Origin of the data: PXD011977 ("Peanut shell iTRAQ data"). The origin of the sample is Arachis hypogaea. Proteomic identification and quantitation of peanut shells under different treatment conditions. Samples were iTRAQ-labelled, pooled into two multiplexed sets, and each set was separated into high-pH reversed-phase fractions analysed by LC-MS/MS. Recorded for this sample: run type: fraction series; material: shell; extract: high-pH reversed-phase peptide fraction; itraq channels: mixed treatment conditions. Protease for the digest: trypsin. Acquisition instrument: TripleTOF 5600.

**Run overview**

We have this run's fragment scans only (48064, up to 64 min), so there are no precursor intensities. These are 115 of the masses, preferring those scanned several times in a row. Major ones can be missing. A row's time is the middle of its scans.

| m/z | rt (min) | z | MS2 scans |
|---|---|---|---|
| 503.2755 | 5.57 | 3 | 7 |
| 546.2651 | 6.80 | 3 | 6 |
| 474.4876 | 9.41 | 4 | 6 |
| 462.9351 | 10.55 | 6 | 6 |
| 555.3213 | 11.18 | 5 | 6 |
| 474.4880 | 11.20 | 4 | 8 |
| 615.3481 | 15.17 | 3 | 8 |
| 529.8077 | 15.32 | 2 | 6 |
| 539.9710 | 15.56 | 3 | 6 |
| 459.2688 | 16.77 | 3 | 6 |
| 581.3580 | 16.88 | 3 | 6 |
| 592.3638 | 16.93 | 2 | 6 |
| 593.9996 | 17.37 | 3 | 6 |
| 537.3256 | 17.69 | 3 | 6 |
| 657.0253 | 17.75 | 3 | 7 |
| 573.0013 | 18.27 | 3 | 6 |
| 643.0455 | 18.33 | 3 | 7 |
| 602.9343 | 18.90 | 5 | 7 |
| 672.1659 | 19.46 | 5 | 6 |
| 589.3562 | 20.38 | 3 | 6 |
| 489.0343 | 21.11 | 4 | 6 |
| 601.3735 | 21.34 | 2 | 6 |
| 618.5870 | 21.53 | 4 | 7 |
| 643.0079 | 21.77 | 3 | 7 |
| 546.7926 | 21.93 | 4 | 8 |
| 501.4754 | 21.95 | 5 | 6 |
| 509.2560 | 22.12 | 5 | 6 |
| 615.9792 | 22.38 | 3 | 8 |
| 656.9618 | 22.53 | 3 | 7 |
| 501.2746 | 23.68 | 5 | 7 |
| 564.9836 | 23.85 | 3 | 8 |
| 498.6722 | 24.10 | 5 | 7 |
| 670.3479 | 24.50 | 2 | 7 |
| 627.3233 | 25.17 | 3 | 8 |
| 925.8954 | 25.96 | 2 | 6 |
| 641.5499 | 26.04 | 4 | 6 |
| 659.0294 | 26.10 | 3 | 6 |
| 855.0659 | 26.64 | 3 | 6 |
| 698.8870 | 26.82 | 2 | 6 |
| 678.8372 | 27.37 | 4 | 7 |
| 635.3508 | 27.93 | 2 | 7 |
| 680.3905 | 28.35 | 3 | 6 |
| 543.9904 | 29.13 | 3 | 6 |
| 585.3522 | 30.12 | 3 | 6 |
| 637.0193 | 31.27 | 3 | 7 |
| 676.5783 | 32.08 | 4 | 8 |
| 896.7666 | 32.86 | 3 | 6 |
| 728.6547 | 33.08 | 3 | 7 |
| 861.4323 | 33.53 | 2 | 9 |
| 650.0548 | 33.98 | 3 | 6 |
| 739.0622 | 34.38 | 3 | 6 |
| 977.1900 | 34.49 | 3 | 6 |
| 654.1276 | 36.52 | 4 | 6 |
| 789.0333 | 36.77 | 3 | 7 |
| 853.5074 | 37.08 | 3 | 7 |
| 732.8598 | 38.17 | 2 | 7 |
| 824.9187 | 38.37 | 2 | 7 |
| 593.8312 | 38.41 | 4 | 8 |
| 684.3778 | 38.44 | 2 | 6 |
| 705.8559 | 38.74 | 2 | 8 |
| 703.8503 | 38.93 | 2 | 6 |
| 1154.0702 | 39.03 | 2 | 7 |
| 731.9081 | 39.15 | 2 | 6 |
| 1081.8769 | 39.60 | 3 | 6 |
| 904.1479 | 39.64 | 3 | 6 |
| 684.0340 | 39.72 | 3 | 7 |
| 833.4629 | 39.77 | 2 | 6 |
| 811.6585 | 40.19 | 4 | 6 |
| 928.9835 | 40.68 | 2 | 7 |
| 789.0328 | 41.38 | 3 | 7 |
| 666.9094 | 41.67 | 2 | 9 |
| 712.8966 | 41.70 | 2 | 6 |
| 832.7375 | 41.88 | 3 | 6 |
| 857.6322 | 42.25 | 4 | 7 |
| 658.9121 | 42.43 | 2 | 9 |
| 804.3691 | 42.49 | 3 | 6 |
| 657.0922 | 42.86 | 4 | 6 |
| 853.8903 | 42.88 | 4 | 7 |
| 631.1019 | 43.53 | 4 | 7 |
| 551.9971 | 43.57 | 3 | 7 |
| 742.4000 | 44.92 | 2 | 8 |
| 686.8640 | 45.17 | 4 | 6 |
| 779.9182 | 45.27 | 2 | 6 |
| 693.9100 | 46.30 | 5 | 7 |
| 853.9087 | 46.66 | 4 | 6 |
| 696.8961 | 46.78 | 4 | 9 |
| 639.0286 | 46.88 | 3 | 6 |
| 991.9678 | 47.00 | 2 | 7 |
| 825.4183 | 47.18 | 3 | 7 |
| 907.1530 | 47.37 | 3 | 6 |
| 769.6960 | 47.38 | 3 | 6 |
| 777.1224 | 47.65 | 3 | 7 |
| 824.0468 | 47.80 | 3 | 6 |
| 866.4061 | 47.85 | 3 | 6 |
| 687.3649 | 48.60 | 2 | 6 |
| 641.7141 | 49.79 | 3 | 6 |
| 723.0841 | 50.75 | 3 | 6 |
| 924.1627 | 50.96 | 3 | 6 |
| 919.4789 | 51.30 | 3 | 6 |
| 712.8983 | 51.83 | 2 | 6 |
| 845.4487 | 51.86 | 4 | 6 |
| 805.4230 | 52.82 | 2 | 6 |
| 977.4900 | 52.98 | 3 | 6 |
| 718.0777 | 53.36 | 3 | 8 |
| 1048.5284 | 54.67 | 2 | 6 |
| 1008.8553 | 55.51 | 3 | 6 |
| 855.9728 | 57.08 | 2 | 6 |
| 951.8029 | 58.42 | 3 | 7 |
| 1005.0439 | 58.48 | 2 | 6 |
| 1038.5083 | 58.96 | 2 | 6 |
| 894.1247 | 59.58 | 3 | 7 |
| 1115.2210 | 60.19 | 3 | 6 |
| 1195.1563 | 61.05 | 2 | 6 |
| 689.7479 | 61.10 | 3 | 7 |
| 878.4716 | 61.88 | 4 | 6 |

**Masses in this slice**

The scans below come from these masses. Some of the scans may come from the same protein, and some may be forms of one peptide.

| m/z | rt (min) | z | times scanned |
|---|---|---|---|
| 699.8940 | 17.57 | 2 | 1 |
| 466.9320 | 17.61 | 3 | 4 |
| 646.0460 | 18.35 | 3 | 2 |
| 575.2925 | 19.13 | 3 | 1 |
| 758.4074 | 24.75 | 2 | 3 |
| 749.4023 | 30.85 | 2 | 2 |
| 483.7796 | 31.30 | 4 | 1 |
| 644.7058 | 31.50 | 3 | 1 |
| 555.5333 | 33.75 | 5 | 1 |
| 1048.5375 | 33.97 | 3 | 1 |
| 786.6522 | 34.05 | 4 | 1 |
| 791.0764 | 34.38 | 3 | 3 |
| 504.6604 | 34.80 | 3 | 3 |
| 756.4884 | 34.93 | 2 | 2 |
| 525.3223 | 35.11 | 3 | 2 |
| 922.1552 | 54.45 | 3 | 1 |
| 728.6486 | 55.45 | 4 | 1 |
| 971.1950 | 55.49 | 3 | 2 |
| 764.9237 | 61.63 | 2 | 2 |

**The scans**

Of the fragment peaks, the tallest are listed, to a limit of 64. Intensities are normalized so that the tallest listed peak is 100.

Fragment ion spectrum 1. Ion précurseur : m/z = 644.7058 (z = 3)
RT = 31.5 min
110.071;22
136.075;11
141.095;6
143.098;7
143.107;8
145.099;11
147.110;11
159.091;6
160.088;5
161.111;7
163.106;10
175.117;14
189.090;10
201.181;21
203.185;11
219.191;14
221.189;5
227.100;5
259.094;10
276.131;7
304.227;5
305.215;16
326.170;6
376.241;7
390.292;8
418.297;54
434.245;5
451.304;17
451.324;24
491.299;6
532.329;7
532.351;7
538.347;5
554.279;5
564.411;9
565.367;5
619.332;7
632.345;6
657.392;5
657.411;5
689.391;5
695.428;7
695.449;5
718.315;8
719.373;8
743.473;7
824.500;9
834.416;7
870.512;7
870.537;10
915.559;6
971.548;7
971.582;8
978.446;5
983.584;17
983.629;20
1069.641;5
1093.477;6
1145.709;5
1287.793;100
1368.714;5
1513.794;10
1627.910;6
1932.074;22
Best match: [+304.2054]-LPEVLDHEMLK[+304.2054]
Assignment confidence: near certain, 99%
Other contenders: none found
Assignments:
- 451.324: y1+
- 564.411: y2+
- 695.449: y3+
- 824.500: y4+
- 418.297: b1+
- 743.473: b4+
- 971.582: b6+
- 619.332: b8++
- 1368.714: b9+
- 110.071: imm. H
- 305.215: intact tag

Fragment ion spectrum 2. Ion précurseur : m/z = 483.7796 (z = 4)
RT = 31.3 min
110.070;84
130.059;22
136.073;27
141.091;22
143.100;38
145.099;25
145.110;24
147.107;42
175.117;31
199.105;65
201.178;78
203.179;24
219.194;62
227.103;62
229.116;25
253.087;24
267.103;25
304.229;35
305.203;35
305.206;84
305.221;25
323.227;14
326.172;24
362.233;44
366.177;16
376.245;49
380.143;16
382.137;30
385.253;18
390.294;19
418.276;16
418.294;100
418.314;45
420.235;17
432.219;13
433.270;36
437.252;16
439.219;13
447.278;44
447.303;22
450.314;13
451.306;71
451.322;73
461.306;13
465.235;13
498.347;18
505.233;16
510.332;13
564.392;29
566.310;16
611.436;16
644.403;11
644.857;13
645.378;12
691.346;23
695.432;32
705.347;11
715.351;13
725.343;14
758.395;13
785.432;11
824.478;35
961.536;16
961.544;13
The same neutral mass as scan 1, in a different charge state and at about the same time. Shared peaks include scan 1's b1+, y1+ and y3+.
Best match: [+304.2054]-LPEVLDHEMLK[+304.2054]
Assignment confidence: near certain, 99%
Other contenders: none found
Assignments:
- 451.322: y1+
- 564.392: y2+
- 695.432: y3+
- 824.478: y4+
- 961.544: y5+
- 644.857: y8++
- 418.294: b1+
- 644.403: b3+
- 390.294: a1+
- 366.177: internal LDH
- 110.070: imm. H

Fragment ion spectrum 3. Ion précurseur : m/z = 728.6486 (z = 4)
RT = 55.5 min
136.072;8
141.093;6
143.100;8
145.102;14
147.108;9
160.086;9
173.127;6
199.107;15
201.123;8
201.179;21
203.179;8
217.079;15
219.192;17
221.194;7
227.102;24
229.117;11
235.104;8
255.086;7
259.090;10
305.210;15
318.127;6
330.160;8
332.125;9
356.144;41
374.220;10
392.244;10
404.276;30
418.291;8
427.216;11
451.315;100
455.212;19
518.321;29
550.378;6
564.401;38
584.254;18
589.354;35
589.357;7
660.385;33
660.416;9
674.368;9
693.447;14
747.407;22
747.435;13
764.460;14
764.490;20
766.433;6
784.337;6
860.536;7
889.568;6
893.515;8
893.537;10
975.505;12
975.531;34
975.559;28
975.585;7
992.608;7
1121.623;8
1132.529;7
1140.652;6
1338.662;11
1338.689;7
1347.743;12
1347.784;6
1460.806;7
Best match: [+304.2054]-VNAASLDFSEILPEEVEAELK[+304.2054]
Assignment confidence: near certain, 99%
Other contenders: none found
Assignments:
- 451.315: y1+
- 564.401: y2+
- 693.447: y3+
- 764.490: y4+
- 893.515: y5+
- 992.608: y6+
- 1121.623: y7+
- 1347.743: y9+
- 674.368: y9++
- 1460.806: y10+
- 404.276: b1+
- 518.321: b2+
- 589.357: b3+
- 747.435: b5+
- 975.531: b7+
- 1338.689: b10+
- 975.559: y6-NH3+
- 356.144: internal PEE
- 455.212: internal PEEV
- 584.254: internal PEEVE
- 305.210: intact tag

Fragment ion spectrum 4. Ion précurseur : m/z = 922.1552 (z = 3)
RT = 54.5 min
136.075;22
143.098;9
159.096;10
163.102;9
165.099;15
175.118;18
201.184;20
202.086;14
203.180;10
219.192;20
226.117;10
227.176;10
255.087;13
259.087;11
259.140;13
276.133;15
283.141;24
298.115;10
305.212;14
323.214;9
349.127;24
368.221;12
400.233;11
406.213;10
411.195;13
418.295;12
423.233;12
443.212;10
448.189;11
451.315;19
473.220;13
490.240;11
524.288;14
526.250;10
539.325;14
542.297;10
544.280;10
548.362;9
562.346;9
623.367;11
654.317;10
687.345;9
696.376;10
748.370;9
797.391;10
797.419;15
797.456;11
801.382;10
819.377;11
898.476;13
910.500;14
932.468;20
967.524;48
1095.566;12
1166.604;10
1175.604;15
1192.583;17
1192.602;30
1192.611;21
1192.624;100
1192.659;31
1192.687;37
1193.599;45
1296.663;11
Best match: FQTLEEAIILNNSVPQGLSSSIFTR
Assignment confidence: very likely, 90%
Other contenders: none found
Assignments:
- 175.118: y1+
- 423.233: y3+
- 797.419: y7+
- 910.500: y8+
- 967.524: y9+
- 1095.566: y10+
- 1192.624: y11+
- 276.133: b2+
- 819.377: b7+
- 932.468: b8+
- 259.140: y2-NH3+
- 406.213: y3-NH3+
- 1175.604: y11-NH3+
- 801.382: b7-H2O+
- 283.141: internal PQG
- 443.212: internal LEEA
- 473.220: internal TLEE

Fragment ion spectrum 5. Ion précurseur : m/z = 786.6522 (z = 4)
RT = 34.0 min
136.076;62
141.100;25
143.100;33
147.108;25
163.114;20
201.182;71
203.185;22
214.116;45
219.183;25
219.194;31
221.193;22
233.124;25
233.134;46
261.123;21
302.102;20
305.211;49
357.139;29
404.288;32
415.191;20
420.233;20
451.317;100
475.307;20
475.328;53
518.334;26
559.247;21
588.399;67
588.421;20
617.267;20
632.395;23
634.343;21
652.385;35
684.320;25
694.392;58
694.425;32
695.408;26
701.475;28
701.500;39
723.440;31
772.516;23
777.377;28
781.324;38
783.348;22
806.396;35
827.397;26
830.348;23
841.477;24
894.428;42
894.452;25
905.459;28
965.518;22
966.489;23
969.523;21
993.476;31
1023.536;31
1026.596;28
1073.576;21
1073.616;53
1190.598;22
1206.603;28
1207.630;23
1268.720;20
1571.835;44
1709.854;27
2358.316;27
Best match: [+304.2054]-GSDC[+57.0215]GIVNVNIPTN[+0.9840]GAEIGGAFGGEK[+304.2054] at M+1
Assignment confidence: likely, 75%
Other contenders: [+304.2054]-GSDC[+57.0215]GIVNVN[+0.9840]IPTNGAEIGGAFGGEK[+304.2054] at M+1 (long shot, 10%); [+304.2054]-GSDC[+57.0215]GIVNVNIPTNGAEIGGAFGGEK[+304.2054] at M+2 (long shot, 5%)
A deamidated peptide is hard to tell from a heavier isotope of the unmodified one.
Assignments, assuming the first:
- 451.317: y1+
- 694.392: y4+
- 841.477: y5+
- 969.523: y7+
- 1709.854: y15+
- 894.428: b6+
- 1206.603: b9+
- 305.211: intact tag

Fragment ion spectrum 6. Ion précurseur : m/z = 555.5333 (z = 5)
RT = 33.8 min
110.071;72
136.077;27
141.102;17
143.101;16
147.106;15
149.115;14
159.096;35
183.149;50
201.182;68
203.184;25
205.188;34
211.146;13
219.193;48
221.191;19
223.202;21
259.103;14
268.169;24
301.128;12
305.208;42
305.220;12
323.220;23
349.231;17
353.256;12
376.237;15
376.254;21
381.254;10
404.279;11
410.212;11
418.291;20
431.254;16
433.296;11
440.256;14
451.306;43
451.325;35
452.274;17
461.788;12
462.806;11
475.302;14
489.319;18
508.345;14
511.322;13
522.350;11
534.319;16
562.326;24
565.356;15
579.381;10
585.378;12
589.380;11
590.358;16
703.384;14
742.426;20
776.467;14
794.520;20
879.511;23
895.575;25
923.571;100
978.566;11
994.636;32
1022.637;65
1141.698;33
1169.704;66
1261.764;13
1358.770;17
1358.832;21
Best match: [+304.2054]-K[+304.2054]GEVFVFPIGLVHYQK[+304.2054]
Assignment confidence: near certain, 99%
Other contenders: none found
Assignments:
- 451.325: y1+
- 579.381: y2+
- 742.426: y3+
- 879.511: y4+
- 440.256: y4++
- 978.566: y5+
- 1261.764: y8+
- 1358.832: y9+
- 794.520: b2+
- 923.571: b3+
- 1022.637: b4+
- 1169.704: b5+
- 895.575: a3+
- 110.071: imm. H
- 136.077: imm. Y

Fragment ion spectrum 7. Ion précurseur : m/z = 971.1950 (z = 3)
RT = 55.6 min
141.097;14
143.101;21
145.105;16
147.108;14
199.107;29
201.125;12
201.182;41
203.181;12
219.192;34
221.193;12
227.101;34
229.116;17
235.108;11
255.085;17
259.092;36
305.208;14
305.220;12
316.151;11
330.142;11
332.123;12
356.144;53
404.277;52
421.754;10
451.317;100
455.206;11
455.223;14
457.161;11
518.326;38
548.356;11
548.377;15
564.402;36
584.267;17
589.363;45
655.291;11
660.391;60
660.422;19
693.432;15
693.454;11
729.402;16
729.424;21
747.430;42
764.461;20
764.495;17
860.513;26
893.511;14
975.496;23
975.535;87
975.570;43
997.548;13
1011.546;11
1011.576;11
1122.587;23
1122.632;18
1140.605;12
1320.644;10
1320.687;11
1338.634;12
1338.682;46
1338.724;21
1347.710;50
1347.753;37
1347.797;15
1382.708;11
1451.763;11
Same neutral mass as scan 3, in a different charge state and at about the same time. Recurring here: scan 3's b5+, b7+, b10+, y1+, y2+, y3+, y4+ and y5+.
Best match: [+304.2054]-VNAASLDFSEILPEEVEAELK[+304.2054]
Assignment confidence: near certain, 99%
Other contenders: none found
Assignments:
- 451.317: y1+
- 564.402: y2+
- 693.454: y3+
- 764.495: y4+
- 893.511: y5+
- 1347.710: y9+
- 404.277: b1+
- 518.326: b2+
- 589.363: b3+
- 660.391: b4+
- 747.430: b5+
- 860.513: b6+
- 975.535: b7+
- 1122.632: b8+
- 1338.682: b10+
- 1451.763: b11+
- 975.570: y6-NH3+
- 729.424: b5-H2O+
- 1320.687: b10-H2O+
- 199.107: internal PE-CO
- 201.125: internal SL
- 227.101: internal PE
- 229.116: internal LD
- 235.108: internal FS
- 259.092: internal EE
- 316.151: internal SLD
- 356.144: internal PEE
- 655.291: internal PEEVEA

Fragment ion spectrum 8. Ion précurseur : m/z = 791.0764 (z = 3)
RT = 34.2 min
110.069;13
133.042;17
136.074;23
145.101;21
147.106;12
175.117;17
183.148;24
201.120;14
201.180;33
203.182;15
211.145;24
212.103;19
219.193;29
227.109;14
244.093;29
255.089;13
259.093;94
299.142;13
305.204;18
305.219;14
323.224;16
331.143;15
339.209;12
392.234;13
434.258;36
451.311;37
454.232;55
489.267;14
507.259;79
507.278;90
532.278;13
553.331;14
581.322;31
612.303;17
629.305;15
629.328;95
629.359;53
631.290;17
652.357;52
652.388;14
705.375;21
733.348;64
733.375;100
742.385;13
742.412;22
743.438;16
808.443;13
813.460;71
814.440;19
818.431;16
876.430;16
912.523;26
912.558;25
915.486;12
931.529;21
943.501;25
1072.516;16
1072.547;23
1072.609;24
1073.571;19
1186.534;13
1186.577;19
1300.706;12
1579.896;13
Best match: [+304.2054]-SDPEPLQDLC[+57.0215]VALPNSGVR
Assignment confidence: near certain, 99%
Other contenders: none found
Assignments:
- 175.117: y1+
- 532.278: y5+
- 629.328: y6+
- 742.412: y7+
- 813.460: y8+
- 912.523: y9+
- 1072.547: y10+
- 392.234: b1+
- 507.278: b2+
- 733.375: b4+
- 943.501: b6+
- 1186.577: b8+
- 612.303: y6-NH3+
- 489.267: b2-H2O+
- 331.143: internal C[+57.0215]VA
- 133.042: imm. C(cam)

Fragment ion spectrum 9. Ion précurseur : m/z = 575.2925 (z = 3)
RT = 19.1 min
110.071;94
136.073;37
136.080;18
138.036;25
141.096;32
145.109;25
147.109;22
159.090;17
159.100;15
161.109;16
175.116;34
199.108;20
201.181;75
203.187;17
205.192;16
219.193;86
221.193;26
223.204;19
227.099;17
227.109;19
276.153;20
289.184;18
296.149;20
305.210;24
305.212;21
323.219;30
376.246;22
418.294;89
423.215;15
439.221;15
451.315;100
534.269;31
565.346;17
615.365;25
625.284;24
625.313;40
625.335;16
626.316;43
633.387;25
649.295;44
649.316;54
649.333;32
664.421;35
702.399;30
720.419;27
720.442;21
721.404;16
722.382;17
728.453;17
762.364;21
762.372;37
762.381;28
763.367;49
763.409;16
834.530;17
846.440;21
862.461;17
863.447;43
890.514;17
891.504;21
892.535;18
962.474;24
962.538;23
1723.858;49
Best match: [+304.2054]-GGN[+0.9840]DITVHWYTR
Assignment confidence: very likely, 95%
Other contenders: none found
Assignments:
- 175.116: y1+
- 439.221: y3+
- 625.313: y4+
- 762.372: y5+
- 962.474: y7+
- 649.316: b4+
- 762.381: b5+
- 863.447: b6+
- 1723.858: prec+
- 423.215: internal VHW
- 110.071: imm. H
- 159.090: imm. W
- 305.212: intact tag

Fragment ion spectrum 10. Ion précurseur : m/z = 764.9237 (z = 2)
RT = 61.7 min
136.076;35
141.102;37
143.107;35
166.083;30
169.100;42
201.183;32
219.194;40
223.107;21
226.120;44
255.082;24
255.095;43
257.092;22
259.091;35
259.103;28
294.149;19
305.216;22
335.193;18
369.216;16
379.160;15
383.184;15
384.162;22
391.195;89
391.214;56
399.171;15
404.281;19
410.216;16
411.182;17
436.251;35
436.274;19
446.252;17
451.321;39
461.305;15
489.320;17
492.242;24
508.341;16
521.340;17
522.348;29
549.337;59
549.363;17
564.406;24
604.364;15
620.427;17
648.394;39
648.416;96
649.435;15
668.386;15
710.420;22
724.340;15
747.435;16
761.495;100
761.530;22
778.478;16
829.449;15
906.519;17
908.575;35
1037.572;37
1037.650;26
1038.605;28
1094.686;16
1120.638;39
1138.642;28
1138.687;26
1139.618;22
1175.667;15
Best match: [+304.2054]-MLVLFETPAGF
Assignment confidence: near certain, 99%
Other contenders: none found
Assignments:
- 166.083: y1+
- 223.107: y2+
- 294.149: y3+
- 391.195: y4+
- 492.242: y5+
- 436.251: b1+
- 549.337: b2+
- 648.416: b3+
- 761.495: b4+
- 908.575: b5+
- 1138.642: b7+
- 1120.638: b7-H2O+
- 521.340: a2+
- 226.120: internal PAG

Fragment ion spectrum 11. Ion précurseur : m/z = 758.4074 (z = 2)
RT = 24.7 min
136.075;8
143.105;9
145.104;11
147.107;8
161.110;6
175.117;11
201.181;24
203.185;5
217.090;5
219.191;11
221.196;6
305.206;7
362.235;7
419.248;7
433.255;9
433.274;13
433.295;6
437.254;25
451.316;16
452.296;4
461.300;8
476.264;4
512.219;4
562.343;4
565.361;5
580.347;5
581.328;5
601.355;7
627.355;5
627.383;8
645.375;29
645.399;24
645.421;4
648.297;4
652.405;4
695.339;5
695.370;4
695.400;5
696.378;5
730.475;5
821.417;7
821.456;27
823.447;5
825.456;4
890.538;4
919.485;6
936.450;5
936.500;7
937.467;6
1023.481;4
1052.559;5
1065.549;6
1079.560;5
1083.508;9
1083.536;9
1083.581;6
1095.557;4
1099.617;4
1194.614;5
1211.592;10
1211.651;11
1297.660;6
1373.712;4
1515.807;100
Best match: [+304.2054]-QFN[+0.9840]GLVDVYR
Assignment confidence: very likely, 95%
Other contenders: none found
Assignments:
- 175.117: y1+
- 437.254: y3+
- 821.456: y7+
- 1083.536: y9+
- 433.274: b1+
- 580.347: b2+
- 695.370: b3+
- 1079.560: b7+
- 1065.549: y9-H2O+
- 136.075: imm. Y

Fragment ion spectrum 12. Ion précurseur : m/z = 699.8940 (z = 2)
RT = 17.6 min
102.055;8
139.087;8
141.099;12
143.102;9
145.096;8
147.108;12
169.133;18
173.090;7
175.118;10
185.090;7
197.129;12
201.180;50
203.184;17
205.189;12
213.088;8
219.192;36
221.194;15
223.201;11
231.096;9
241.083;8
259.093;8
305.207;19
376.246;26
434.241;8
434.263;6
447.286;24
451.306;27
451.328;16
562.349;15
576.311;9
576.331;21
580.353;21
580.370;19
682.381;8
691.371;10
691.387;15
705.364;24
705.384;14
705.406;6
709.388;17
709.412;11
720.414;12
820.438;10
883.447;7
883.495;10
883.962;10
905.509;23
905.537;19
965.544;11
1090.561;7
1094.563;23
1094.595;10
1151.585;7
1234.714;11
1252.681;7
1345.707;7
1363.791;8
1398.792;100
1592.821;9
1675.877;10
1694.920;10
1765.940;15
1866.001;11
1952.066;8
Best match: [+304.2054]-ETVALSYGVR
Assignment confidence: very likely, 90%
Other contenders: none found
Assignments:
- 175.118: y1+
- 965.544: y9+
- 434.263: b1+
- 705.406: b4+
- 905.537: b6+
- 691.387: prec-NH3++
- 1398.792: prec+
- 102.055: imm. E

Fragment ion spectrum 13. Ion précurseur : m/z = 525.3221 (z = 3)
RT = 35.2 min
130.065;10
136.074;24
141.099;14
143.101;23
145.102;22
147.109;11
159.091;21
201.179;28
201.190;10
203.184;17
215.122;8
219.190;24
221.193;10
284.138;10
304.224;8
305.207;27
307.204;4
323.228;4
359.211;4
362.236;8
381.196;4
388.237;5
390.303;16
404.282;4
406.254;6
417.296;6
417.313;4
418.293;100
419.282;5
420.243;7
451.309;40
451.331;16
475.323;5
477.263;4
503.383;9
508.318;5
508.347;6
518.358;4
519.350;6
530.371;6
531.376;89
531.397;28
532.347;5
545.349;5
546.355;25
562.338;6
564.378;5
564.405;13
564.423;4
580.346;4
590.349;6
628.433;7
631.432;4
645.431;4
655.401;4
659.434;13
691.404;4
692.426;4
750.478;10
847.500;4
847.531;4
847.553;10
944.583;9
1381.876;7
Best match: [+304.2054]-LQLIM[+15.9949]FGK[+304.2054]
Assignment confidence: near certain, 98%
Other contenders: none found
Assignments:
- 451.309: y1+
- 508.347: y2+
- 655.401: y3+
- 418.293: b1+
- 546.355: b2+
- 659.434: b3+
- 390.303: a1+
- 518.358: a2+
- 631.432: a3+

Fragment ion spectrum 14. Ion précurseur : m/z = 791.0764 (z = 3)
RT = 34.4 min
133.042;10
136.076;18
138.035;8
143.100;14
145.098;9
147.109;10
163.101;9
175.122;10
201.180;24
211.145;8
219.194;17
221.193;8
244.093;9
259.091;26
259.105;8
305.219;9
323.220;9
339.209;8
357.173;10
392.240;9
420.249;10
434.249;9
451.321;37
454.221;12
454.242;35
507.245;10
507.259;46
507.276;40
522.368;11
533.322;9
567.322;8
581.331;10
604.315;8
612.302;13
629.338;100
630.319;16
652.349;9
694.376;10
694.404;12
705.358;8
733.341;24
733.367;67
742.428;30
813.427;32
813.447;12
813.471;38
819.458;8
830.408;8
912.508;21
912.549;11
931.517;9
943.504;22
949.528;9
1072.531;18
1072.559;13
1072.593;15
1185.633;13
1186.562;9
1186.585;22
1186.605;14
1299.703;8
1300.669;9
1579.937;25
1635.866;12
The same precursor as scan 8 and at about the same time. Shared peaks include that scan's b6+, b8+, y1+, y6+, y7+, y8+, y9+ and y10+.
Best match: [+304.2054]-SDPEPLQDLC[+57.0215]VALPNSGVR
Assignment confidence: near certain, 99%
Other contenders: none found
Assignments:
- 175.122: y1+
- 629.338: y6+
- 742.428: y7+
- 813.447: y8+
- 912.508: y9+
- 1072.559: y10+
- 1185.633: y11+
- 1300.669: y12+
- 392.240: b1+
- 507.276: b2+
- 604.315: b3+
- 733.367: b4+
- 830.408: b5+
- 943.504: b6+
- 1186.585: b8+
- 612.302: y6-NH3+
- 259.105: internal NSG
- 133.042: imm. C(cam)

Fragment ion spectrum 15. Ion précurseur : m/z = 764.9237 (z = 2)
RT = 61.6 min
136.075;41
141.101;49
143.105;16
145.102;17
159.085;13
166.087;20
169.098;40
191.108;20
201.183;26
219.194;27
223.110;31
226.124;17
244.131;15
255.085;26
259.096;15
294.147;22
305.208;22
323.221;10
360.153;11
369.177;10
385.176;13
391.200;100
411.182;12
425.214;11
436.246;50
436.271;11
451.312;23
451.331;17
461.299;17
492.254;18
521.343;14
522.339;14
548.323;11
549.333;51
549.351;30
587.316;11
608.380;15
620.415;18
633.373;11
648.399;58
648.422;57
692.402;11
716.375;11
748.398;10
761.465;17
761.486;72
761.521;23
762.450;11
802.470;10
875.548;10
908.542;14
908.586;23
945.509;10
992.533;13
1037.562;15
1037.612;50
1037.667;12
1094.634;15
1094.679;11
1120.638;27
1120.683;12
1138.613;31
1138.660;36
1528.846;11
Same precursor as scan 10 and at about the same time. The peaks in common include scan 10's b2+, b4+, b7+, y1+, y2+, y3+, y4+ and y5+.
Best match: [+304.2054]-MLVLFETPAGF
Assignment confidence: near certain, 99%
Other contenders: none found
Assignments:
- 166.087: y1+
- 223.110: y2+
- 294.147: y3+
- 391.200: y4+
- 492.254: y5+
- 436.246: b1+
- 549.333: b2+
- 648.399: b3+
- 761.486: b4+
- 908.542: b5+
- 1037.612: b6+
- 1138.660: b7+
- 1120.638: b7-H2O+
- 521.343: a2+
- 620.415: a3+
- 1528.846: prec+

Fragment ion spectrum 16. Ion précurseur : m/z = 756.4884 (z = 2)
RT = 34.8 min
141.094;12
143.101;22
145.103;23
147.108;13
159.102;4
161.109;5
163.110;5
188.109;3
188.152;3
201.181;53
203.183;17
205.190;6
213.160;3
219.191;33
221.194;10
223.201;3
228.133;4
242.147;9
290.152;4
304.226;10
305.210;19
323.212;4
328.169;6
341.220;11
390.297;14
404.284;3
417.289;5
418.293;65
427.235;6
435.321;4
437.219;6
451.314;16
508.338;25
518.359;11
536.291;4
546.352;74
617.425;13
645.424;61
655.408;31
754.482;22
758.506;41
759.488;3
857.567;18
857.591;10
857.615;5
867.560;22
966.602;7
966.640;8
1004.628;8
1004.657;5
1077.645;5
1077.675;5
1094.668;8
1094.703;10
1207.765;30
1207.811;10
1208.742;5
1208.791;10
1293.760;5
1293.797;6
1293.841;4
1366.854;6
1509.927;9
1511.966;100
Best match: [+304.2054]-LQVIVFGK[+304.2054]
Assignment confidence: near certain, 99%
Other contenders: none found
Assignments:
- 451.314: y1+
- 508.338: y2+
- 655.408: y3+
- 754.482: y4+
- 867.560: y5+
- 966.640: y6+
- 1094.703: y7+
- 418.293: b1+
- 546.352: b2+
- 645.424: b3+
- 758.506: b4+
- 857.567: b5+
- 1004.657: b6+
- 1077.675: y7-NH3+
- 390.297: a1+
- 518.359: a2+
- 617.425: a3+
- 1511.966: prec+
- 213.160: internal VI
- 228.133: internal QV
- 341.220: internal QVI
- 305.210: intact tag

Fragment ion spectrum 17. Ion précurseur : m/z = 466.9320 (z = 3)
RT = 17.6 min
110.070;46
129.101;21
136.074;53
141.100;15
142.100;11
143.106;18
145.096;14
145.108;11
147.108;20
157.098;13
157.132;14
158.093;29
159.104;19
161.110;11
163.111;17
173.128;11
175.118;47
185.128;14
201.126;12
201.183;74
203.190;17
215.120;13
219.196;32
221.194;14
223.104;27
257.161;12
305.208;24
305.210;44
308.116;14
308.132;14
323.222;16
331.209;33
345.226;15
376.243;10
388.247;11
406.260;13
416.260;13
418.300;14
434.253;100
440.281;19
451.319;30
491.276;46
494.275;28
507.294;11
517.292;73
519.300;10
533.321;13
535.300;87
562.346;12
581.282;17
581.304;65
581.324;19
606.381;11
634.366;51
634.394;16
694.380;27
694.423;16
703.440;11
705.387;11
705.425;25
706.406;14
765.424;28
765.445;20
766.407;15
Best match: [+304.2054]-ETVALSYGVR
Assignment confidence: near certain, 99%
Other contenders: none found
Assignments:
- 175.118: y1+
- 331.209: y3+
- 494.275: y4+
- 581.304: y5+
- 694.380: y6+
- 765.424: y7+
- 434.253: b1+
- 535.300: b2+
- 634.366: b3+
- 158.093: y1-NH3+
- 257.161: y2-NH3+
- 517.292: b2-H2O+
- 406.260: a1+
- 606.381: a3+
- 129.101: internal GV-CO
- 157.098: internal GV
- 157.132: internal AL-CO
- 185.128: internal AL
- 136.074: imm. Y
- 305.210: intact tag

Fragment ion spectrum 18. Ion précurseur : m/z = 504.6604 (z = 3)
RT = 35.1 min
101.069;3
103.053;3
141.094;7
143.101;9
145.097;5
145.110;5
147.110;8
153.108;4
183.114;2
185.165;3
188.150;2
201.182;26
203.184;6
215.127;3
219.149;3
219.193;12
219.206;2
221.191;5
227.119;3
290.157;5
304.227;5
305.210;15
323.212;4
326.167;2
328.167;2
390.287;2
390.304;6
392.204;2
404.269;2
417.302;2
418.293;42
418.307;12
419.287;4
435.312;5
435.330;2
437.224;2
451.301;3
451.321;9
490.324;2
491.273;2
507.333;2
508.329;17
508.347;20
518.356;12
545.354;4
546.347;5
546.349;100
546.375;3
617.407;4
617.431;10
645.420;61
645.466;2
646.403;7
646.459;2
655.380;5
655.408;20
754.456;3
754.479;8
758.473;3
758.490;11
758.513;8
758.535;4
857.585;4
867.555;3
Same neutral mass as scan 16, at another charge and at about the same time. Recurring here: that scan's b3+, b4+, b5+, y1+, y2+, y3+, y4+ and y5+.
Best match: [+304.2054]-LQVIVFGK[+304.2054]
Assignment confidence: near certain, 99%
Other contenders: none found
Assignments:
- 451.321: y1+
- 508.347: y2+
- 655.408: y3+
- 754.479: y4+
- 867.555: y5+
- 418.293: b1+
- 546.349: b2+
- 645.420: b3+
- 758.513: b4+
- 857.585: b5+
- 390.304: a1+
- 518.356: a2+
- 617.431: a3+
- 305.210: intact tag

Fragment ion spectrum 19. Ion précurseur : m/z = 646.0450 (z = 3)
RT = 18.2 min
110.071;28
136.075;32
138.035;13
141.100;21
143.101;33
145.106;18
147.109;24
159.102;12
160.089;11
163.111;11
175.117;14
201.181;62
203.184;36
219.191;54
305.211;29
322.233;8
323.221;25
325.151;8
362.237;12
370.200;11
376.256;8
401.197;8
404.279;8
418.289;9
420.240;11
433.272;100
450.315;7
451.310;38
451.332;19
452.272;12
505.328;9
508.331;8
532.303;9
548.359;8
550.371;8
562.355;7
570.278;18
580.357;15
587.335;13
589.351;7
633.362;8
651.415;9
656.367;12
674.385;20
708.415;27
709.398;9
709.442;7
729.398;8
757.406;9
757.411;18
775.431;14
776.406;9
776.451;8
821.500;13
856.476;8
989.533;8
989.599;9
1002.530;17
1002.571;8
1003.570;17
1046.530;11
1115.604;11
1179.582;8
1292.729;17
Best match: [+304.2054]-QPGSTVQILGAEK[+304.2054]
Assignment confidence: near certain, 99%
Other contenders: none found
Assignments:
- 451.310: y1+
- 580.357: y2+
- 708.415: y4+
- 821.500: y5+
- 433.272: b1+
- 587.335: b3+
- 674.385: b4+
- 775.431: b5+
- 1002.571: b7+
- 562.355: y2-H2O+
- 656.367: b4-H2O+
- 757.411: b5-H2O+
- 856.476: b6-H2O+
- 305.211: intact tag

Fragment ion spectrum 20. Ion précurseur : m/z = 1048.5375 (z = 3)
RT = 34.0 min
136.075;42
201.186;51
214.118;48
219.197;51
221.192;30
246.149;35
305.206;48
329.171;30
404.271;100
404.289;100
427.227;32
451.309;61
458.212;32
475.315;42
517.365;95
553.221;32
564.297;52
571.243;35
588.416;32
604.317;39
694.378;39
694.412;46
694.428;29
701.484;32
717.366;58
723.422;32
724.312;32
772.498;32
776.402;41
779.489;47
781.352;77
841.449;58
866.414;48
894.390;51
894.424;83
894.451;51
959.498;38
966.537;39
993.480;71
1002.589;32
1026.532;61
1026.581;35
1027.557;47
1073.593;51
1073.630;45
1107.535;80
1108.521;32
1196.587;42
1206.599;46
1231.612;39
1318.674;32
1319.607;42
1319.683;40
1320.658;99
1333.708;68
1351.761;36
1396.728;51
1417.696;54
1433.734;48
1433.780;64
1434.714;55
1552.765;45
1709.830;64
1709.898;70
Best match: [+304.2054]-GSDC[+57.0215]GIVNVNIPTN[+0.9840]GAEIGGAFGGEK[+304.2054] at M+1
Assignment confidence: likely, 65%
Other contenders: [+304.2054]-GSDC[+57.0215]GIVNVNIPTNGAEIGGAFGGEK[+304.2054] at M+2 (long shot, 25%)
A deamidated peptide is hard to tell from a heavier isotope of the unmodified one.
Assignments, assuming the first:
- 694.412: y4+
- 1026.532: y8+
- 1396.728: y12+
- 1709.898: y15+
- 564.297: b3+
- 724.312: b4+
- 781.352: b5+
- 894.424: b6+
- 993.480: b7+
- 1107.535: b8+
- 1206.599: b9+
- 1320.658: b10+
- 1433.734: b11+
- 427.227: internal VNVN

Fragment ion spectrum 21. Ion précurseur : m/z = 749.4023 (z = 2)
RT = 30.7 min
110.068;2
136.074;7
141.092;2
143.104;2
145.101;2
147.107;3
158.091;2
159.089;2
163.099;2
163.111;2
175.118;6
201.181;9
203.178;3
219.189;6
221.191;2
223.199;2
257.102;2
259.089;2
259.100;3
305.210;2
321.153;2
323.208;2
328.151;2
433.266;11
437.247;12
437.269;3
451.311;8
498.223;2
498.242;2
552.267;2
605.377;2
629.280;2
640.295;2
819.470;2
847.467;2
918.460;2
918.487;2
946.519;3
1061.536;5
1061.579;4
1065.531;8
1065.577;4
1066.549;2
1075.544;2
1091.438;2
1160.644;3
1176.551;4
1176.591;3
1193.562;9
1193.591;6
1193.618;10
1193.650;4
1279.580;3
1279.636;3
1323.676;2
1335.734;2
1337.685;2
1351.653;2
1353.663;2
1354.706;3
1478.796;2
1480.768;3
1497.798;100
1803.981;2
Compared with scan 11, this peptide measures about 18.01 Da lighter. Recurring here: scan 11's b1+, y1+ and y3+. Moved by the same mass: that scan's b7+ to 1061.536, y9+ to 1065.531.
Best match: [+304.2054]-QFN[-17.0265]GLVDVYR
Assignment confidence: likely, 70%
Other contenders: none found
Assignments:
- 175.118: y1+
- 437.247: y3+
- 552.267: y4+
- 918.460: y8+
- 1065.531: y9+
- 433.266: b1+
- 847.467: b5+
- 946.519: b6+
- 1061.536: b7+
- 1160.644: b8+
- 1323.676: b9+
- 158.091: y1-NH3+
- 321.153: y2-NH3+
- 136.074: imm. Y
- 305.210: intact tag

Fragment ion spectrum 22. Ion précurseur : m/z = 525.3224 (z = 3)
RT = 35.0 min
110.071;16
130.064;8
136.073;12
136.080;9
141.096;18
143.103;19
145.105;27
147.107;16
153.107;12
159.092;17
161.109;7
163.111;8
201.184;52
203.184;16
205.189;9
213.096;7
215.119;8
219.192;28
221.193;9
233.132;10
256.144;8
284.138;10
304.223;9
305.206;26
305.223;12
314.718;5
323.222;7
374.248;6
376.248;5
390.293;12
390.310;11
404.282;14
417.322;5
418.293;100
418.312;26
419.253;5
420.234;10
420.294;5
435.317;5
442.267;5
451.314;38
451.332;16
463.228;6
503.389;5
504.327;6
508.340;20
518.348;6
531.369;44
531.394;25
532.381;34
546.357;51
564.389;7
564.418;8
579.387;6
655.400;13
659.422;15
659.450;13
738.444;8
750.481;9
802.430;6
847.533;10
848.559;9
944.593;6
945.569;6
The same precursor as scan 13 and at about the same time. Shared peaks include scan 13's b1+, b2+, b3+, y1+, y2+ and y3+.
Best match: [+304.2054]-LQLIM[+15.9949]FGK[+304.2054]
Assignment confidence: near certain, 99%
Other contenders: none found
Assignments:
- 451.314: y1+
- 508.340: y2+
- 655.400: y3+
- 802.430: y4+
- 418.293: b1+
- 546.357: b2+
- 659.450: b3+
- 738.444: y4-CH4SO+
- 390.293: a1+
- 518.348: a2+

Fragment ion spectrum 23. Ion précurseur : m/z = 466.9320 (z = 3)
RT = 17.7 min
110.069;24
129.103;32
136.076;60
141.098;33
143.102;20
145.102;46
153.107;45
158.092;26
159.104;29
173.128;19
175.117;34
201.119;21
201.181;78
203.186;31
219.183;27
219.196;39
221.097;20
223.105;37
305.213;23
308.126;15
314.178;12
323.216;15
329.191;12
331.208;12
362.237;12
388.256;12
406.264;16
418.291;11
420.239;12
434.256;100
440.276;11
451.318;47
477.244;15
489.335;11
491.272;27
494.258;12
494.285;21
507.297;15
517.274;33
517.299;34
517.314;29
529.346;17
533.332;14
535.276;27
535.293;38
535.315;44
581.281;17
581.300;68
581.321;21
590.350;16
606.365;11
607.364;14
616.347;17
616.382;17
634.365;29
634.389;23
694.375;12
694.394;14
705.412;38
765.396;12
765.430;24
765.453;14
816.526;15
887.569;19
Same precursor as scan 17 and at about the same time. The peaks in common include that scan's b1+, b2+, b3+, y1+, y3+, y5+, y6+ and y7+.
Best match: [+304.2054]-ETVALSYGVR
Assignment confidence: near certain, 99%
Other contenders: none found
Assignments:
- 175.117: y1+
- 331.208: y3+
- 581.300: y5+
- 694.394: y6+
- 765.430: y7+
- 434.256: b1+
- 535.293: b2+
- 634.365: b3+
- 705.412: b4+
- 158.092: y1-NH3+
- 314.178: y3-NH3+
- 477.244: y4-NH3+
- 517.299: b2-H2O+
- 406.264: a1+
- 606.365: a3+
- 308.126: internal SYG
- 136.076: imm. Y
- 305.213: intact tag

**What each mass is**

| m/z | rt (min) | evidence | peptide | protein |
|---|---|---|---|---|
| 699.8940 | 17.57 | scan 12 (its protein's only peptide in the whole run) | [+304.2054]-ETVALSYGVR | AAA+ ATPase domain-containing protein (A0A445BJM4) (rests on one peptide) |
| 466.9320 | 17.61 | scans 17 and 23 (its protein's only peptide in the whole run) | [+304.2054]-ETVALSYGVR | AAA+ ATPase domain-containing protein (A0A445BJM4) (rests on one peptide) |
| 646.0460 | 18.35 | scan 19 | [+304.2054]-QPGSTVQILGAEK[+304.2054] | Nop domain-containing protein (A0A445A8J7) |
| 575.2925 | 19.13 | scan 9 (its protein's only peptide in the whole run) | [+304.2054]-GGN[+0.9840]DITVHWYTR | Aspergillus nuclease S1 (A0A445D038) (rests on one peptide) |
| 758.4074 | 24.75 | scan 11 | [+304.2054]-QFN[+0.9840]GLVDVYR | ADP,ATP carrier protein (A0A445BYZ0) |
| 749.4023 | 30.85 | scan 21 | [+304.2054]-QFN[-17.0265]GLVDVYR (uncertain) | ADP,ATP carrier protein (A0A445BYZ0), if the peptide is right |
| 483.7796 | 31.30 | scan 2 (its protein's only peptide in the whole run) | [+304.2054]-LPEVLDHEMLK[+304.2054] | Uncharacterized protein (A0A444YGD3) (rests on one peptide) |
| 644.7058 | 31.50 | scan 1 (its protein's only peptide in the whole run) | [+304.2054]-LPEVLDHEMLK[+304.2054] | Uncharacterized protein (A0A444YGD3) (rests on one peptide) |
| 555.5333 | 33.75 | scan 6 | [+304.2054]-K[+304.2054]GEVFVFPIGLVHYQK[+304.2054] | Germin-like protein (A0A6B9V8Y1) |
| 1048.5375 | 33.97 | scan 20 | [+304.2054]-GSDC[+57.0215]GIVNVNIPTN[+0.9840]GAEIGGAFGGEK[+304.2054] at M+1 (uncertain) | Aldehyde dehydrogenase family 7 member A1 (A0A445A1D6) |
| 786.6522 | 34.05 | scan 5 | [+304.2054]-GSDC[+57.0215]GIVNVNIPTN[+0.9840]GAEIGGAFGGEK[+304.2054] at M+1 (uncertain) | Aldehyde dehydrogenase family 7 member A1 (A0A445A1D6) |
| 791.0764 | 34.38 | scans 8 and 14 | [+304.2054]-SDPEPLQDLC[+57.0215]VALPNSGVR | Germin-like protein (A0A6B9V8Y1) |
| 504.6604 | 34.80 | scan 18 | [+304.2054]-LQVIVFGK[+304.2054] | ADP,ATP carrier protein (A0A445BYZ0) |
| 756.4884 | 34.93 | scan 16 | [+304.2054]-LQVIVFGK[+304.2054] | ADP,ATP carrier protein (A0A445BYZ0) |
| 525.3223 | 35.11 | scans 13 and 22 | [+304.2054]-LQLIM[+15.9949]FGK[+304.2054] | a variant or close relative of ADP,ATP carrier protein (A0A445BYZ0) |
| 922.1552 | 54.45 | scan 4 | FQTLEEAIILNNSVPQGLSSSIFTR | Aldehyde dehydrogenase family 7 member A1 (A0A445A1D6) |
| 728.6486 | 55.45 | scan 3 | [+304.2054]-VNAASLDFSEILPEEVEAELK[+304.2054] | Nop domain-containing protein (A0A445A8J7) |
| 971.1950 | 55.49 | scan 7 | [+304.2054]-VNAASLDFSEILPEEVEAELK[+304.2054] | Nop domain-containing protein (A0A445A8J7) |
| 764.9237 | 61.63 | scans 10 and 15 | [+304.2054]-MLVLFETPAGF | Nop domain-containing protein (A0A445A8J7) |

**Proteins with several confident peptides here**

- Scans 3, 7, 10, 15 and 19: 3 peptides of Nop domain-containing protein (Ahy_B03g068066, A0A445A8J7). These scans cover residues 1-11, 213-233 and 309-321 of its 553 residues.
- Scans 4, 5 and 20: 2 peptides of Aldehyde dehydrogenase family 7 member A1 (Ahy_B03g065343, A0A445A1D6). These scans cover residues 415-439 and 452-477 of its 516 residues.
- Scans 6, 8 and 14: 2 peptides of Germin-like protein (DS421_19g649990, A0A6B9V8Y1). These scans cover residues 24-42 and 144-159 of its 221 residues.
- Scans 11, 13, 16, 18 and 22: 3 peptides of ADP,ATP carrier protein (Ahy_A08g040348, A0A445BYZ0) or of its close relatives. Scan 21 may belong here too.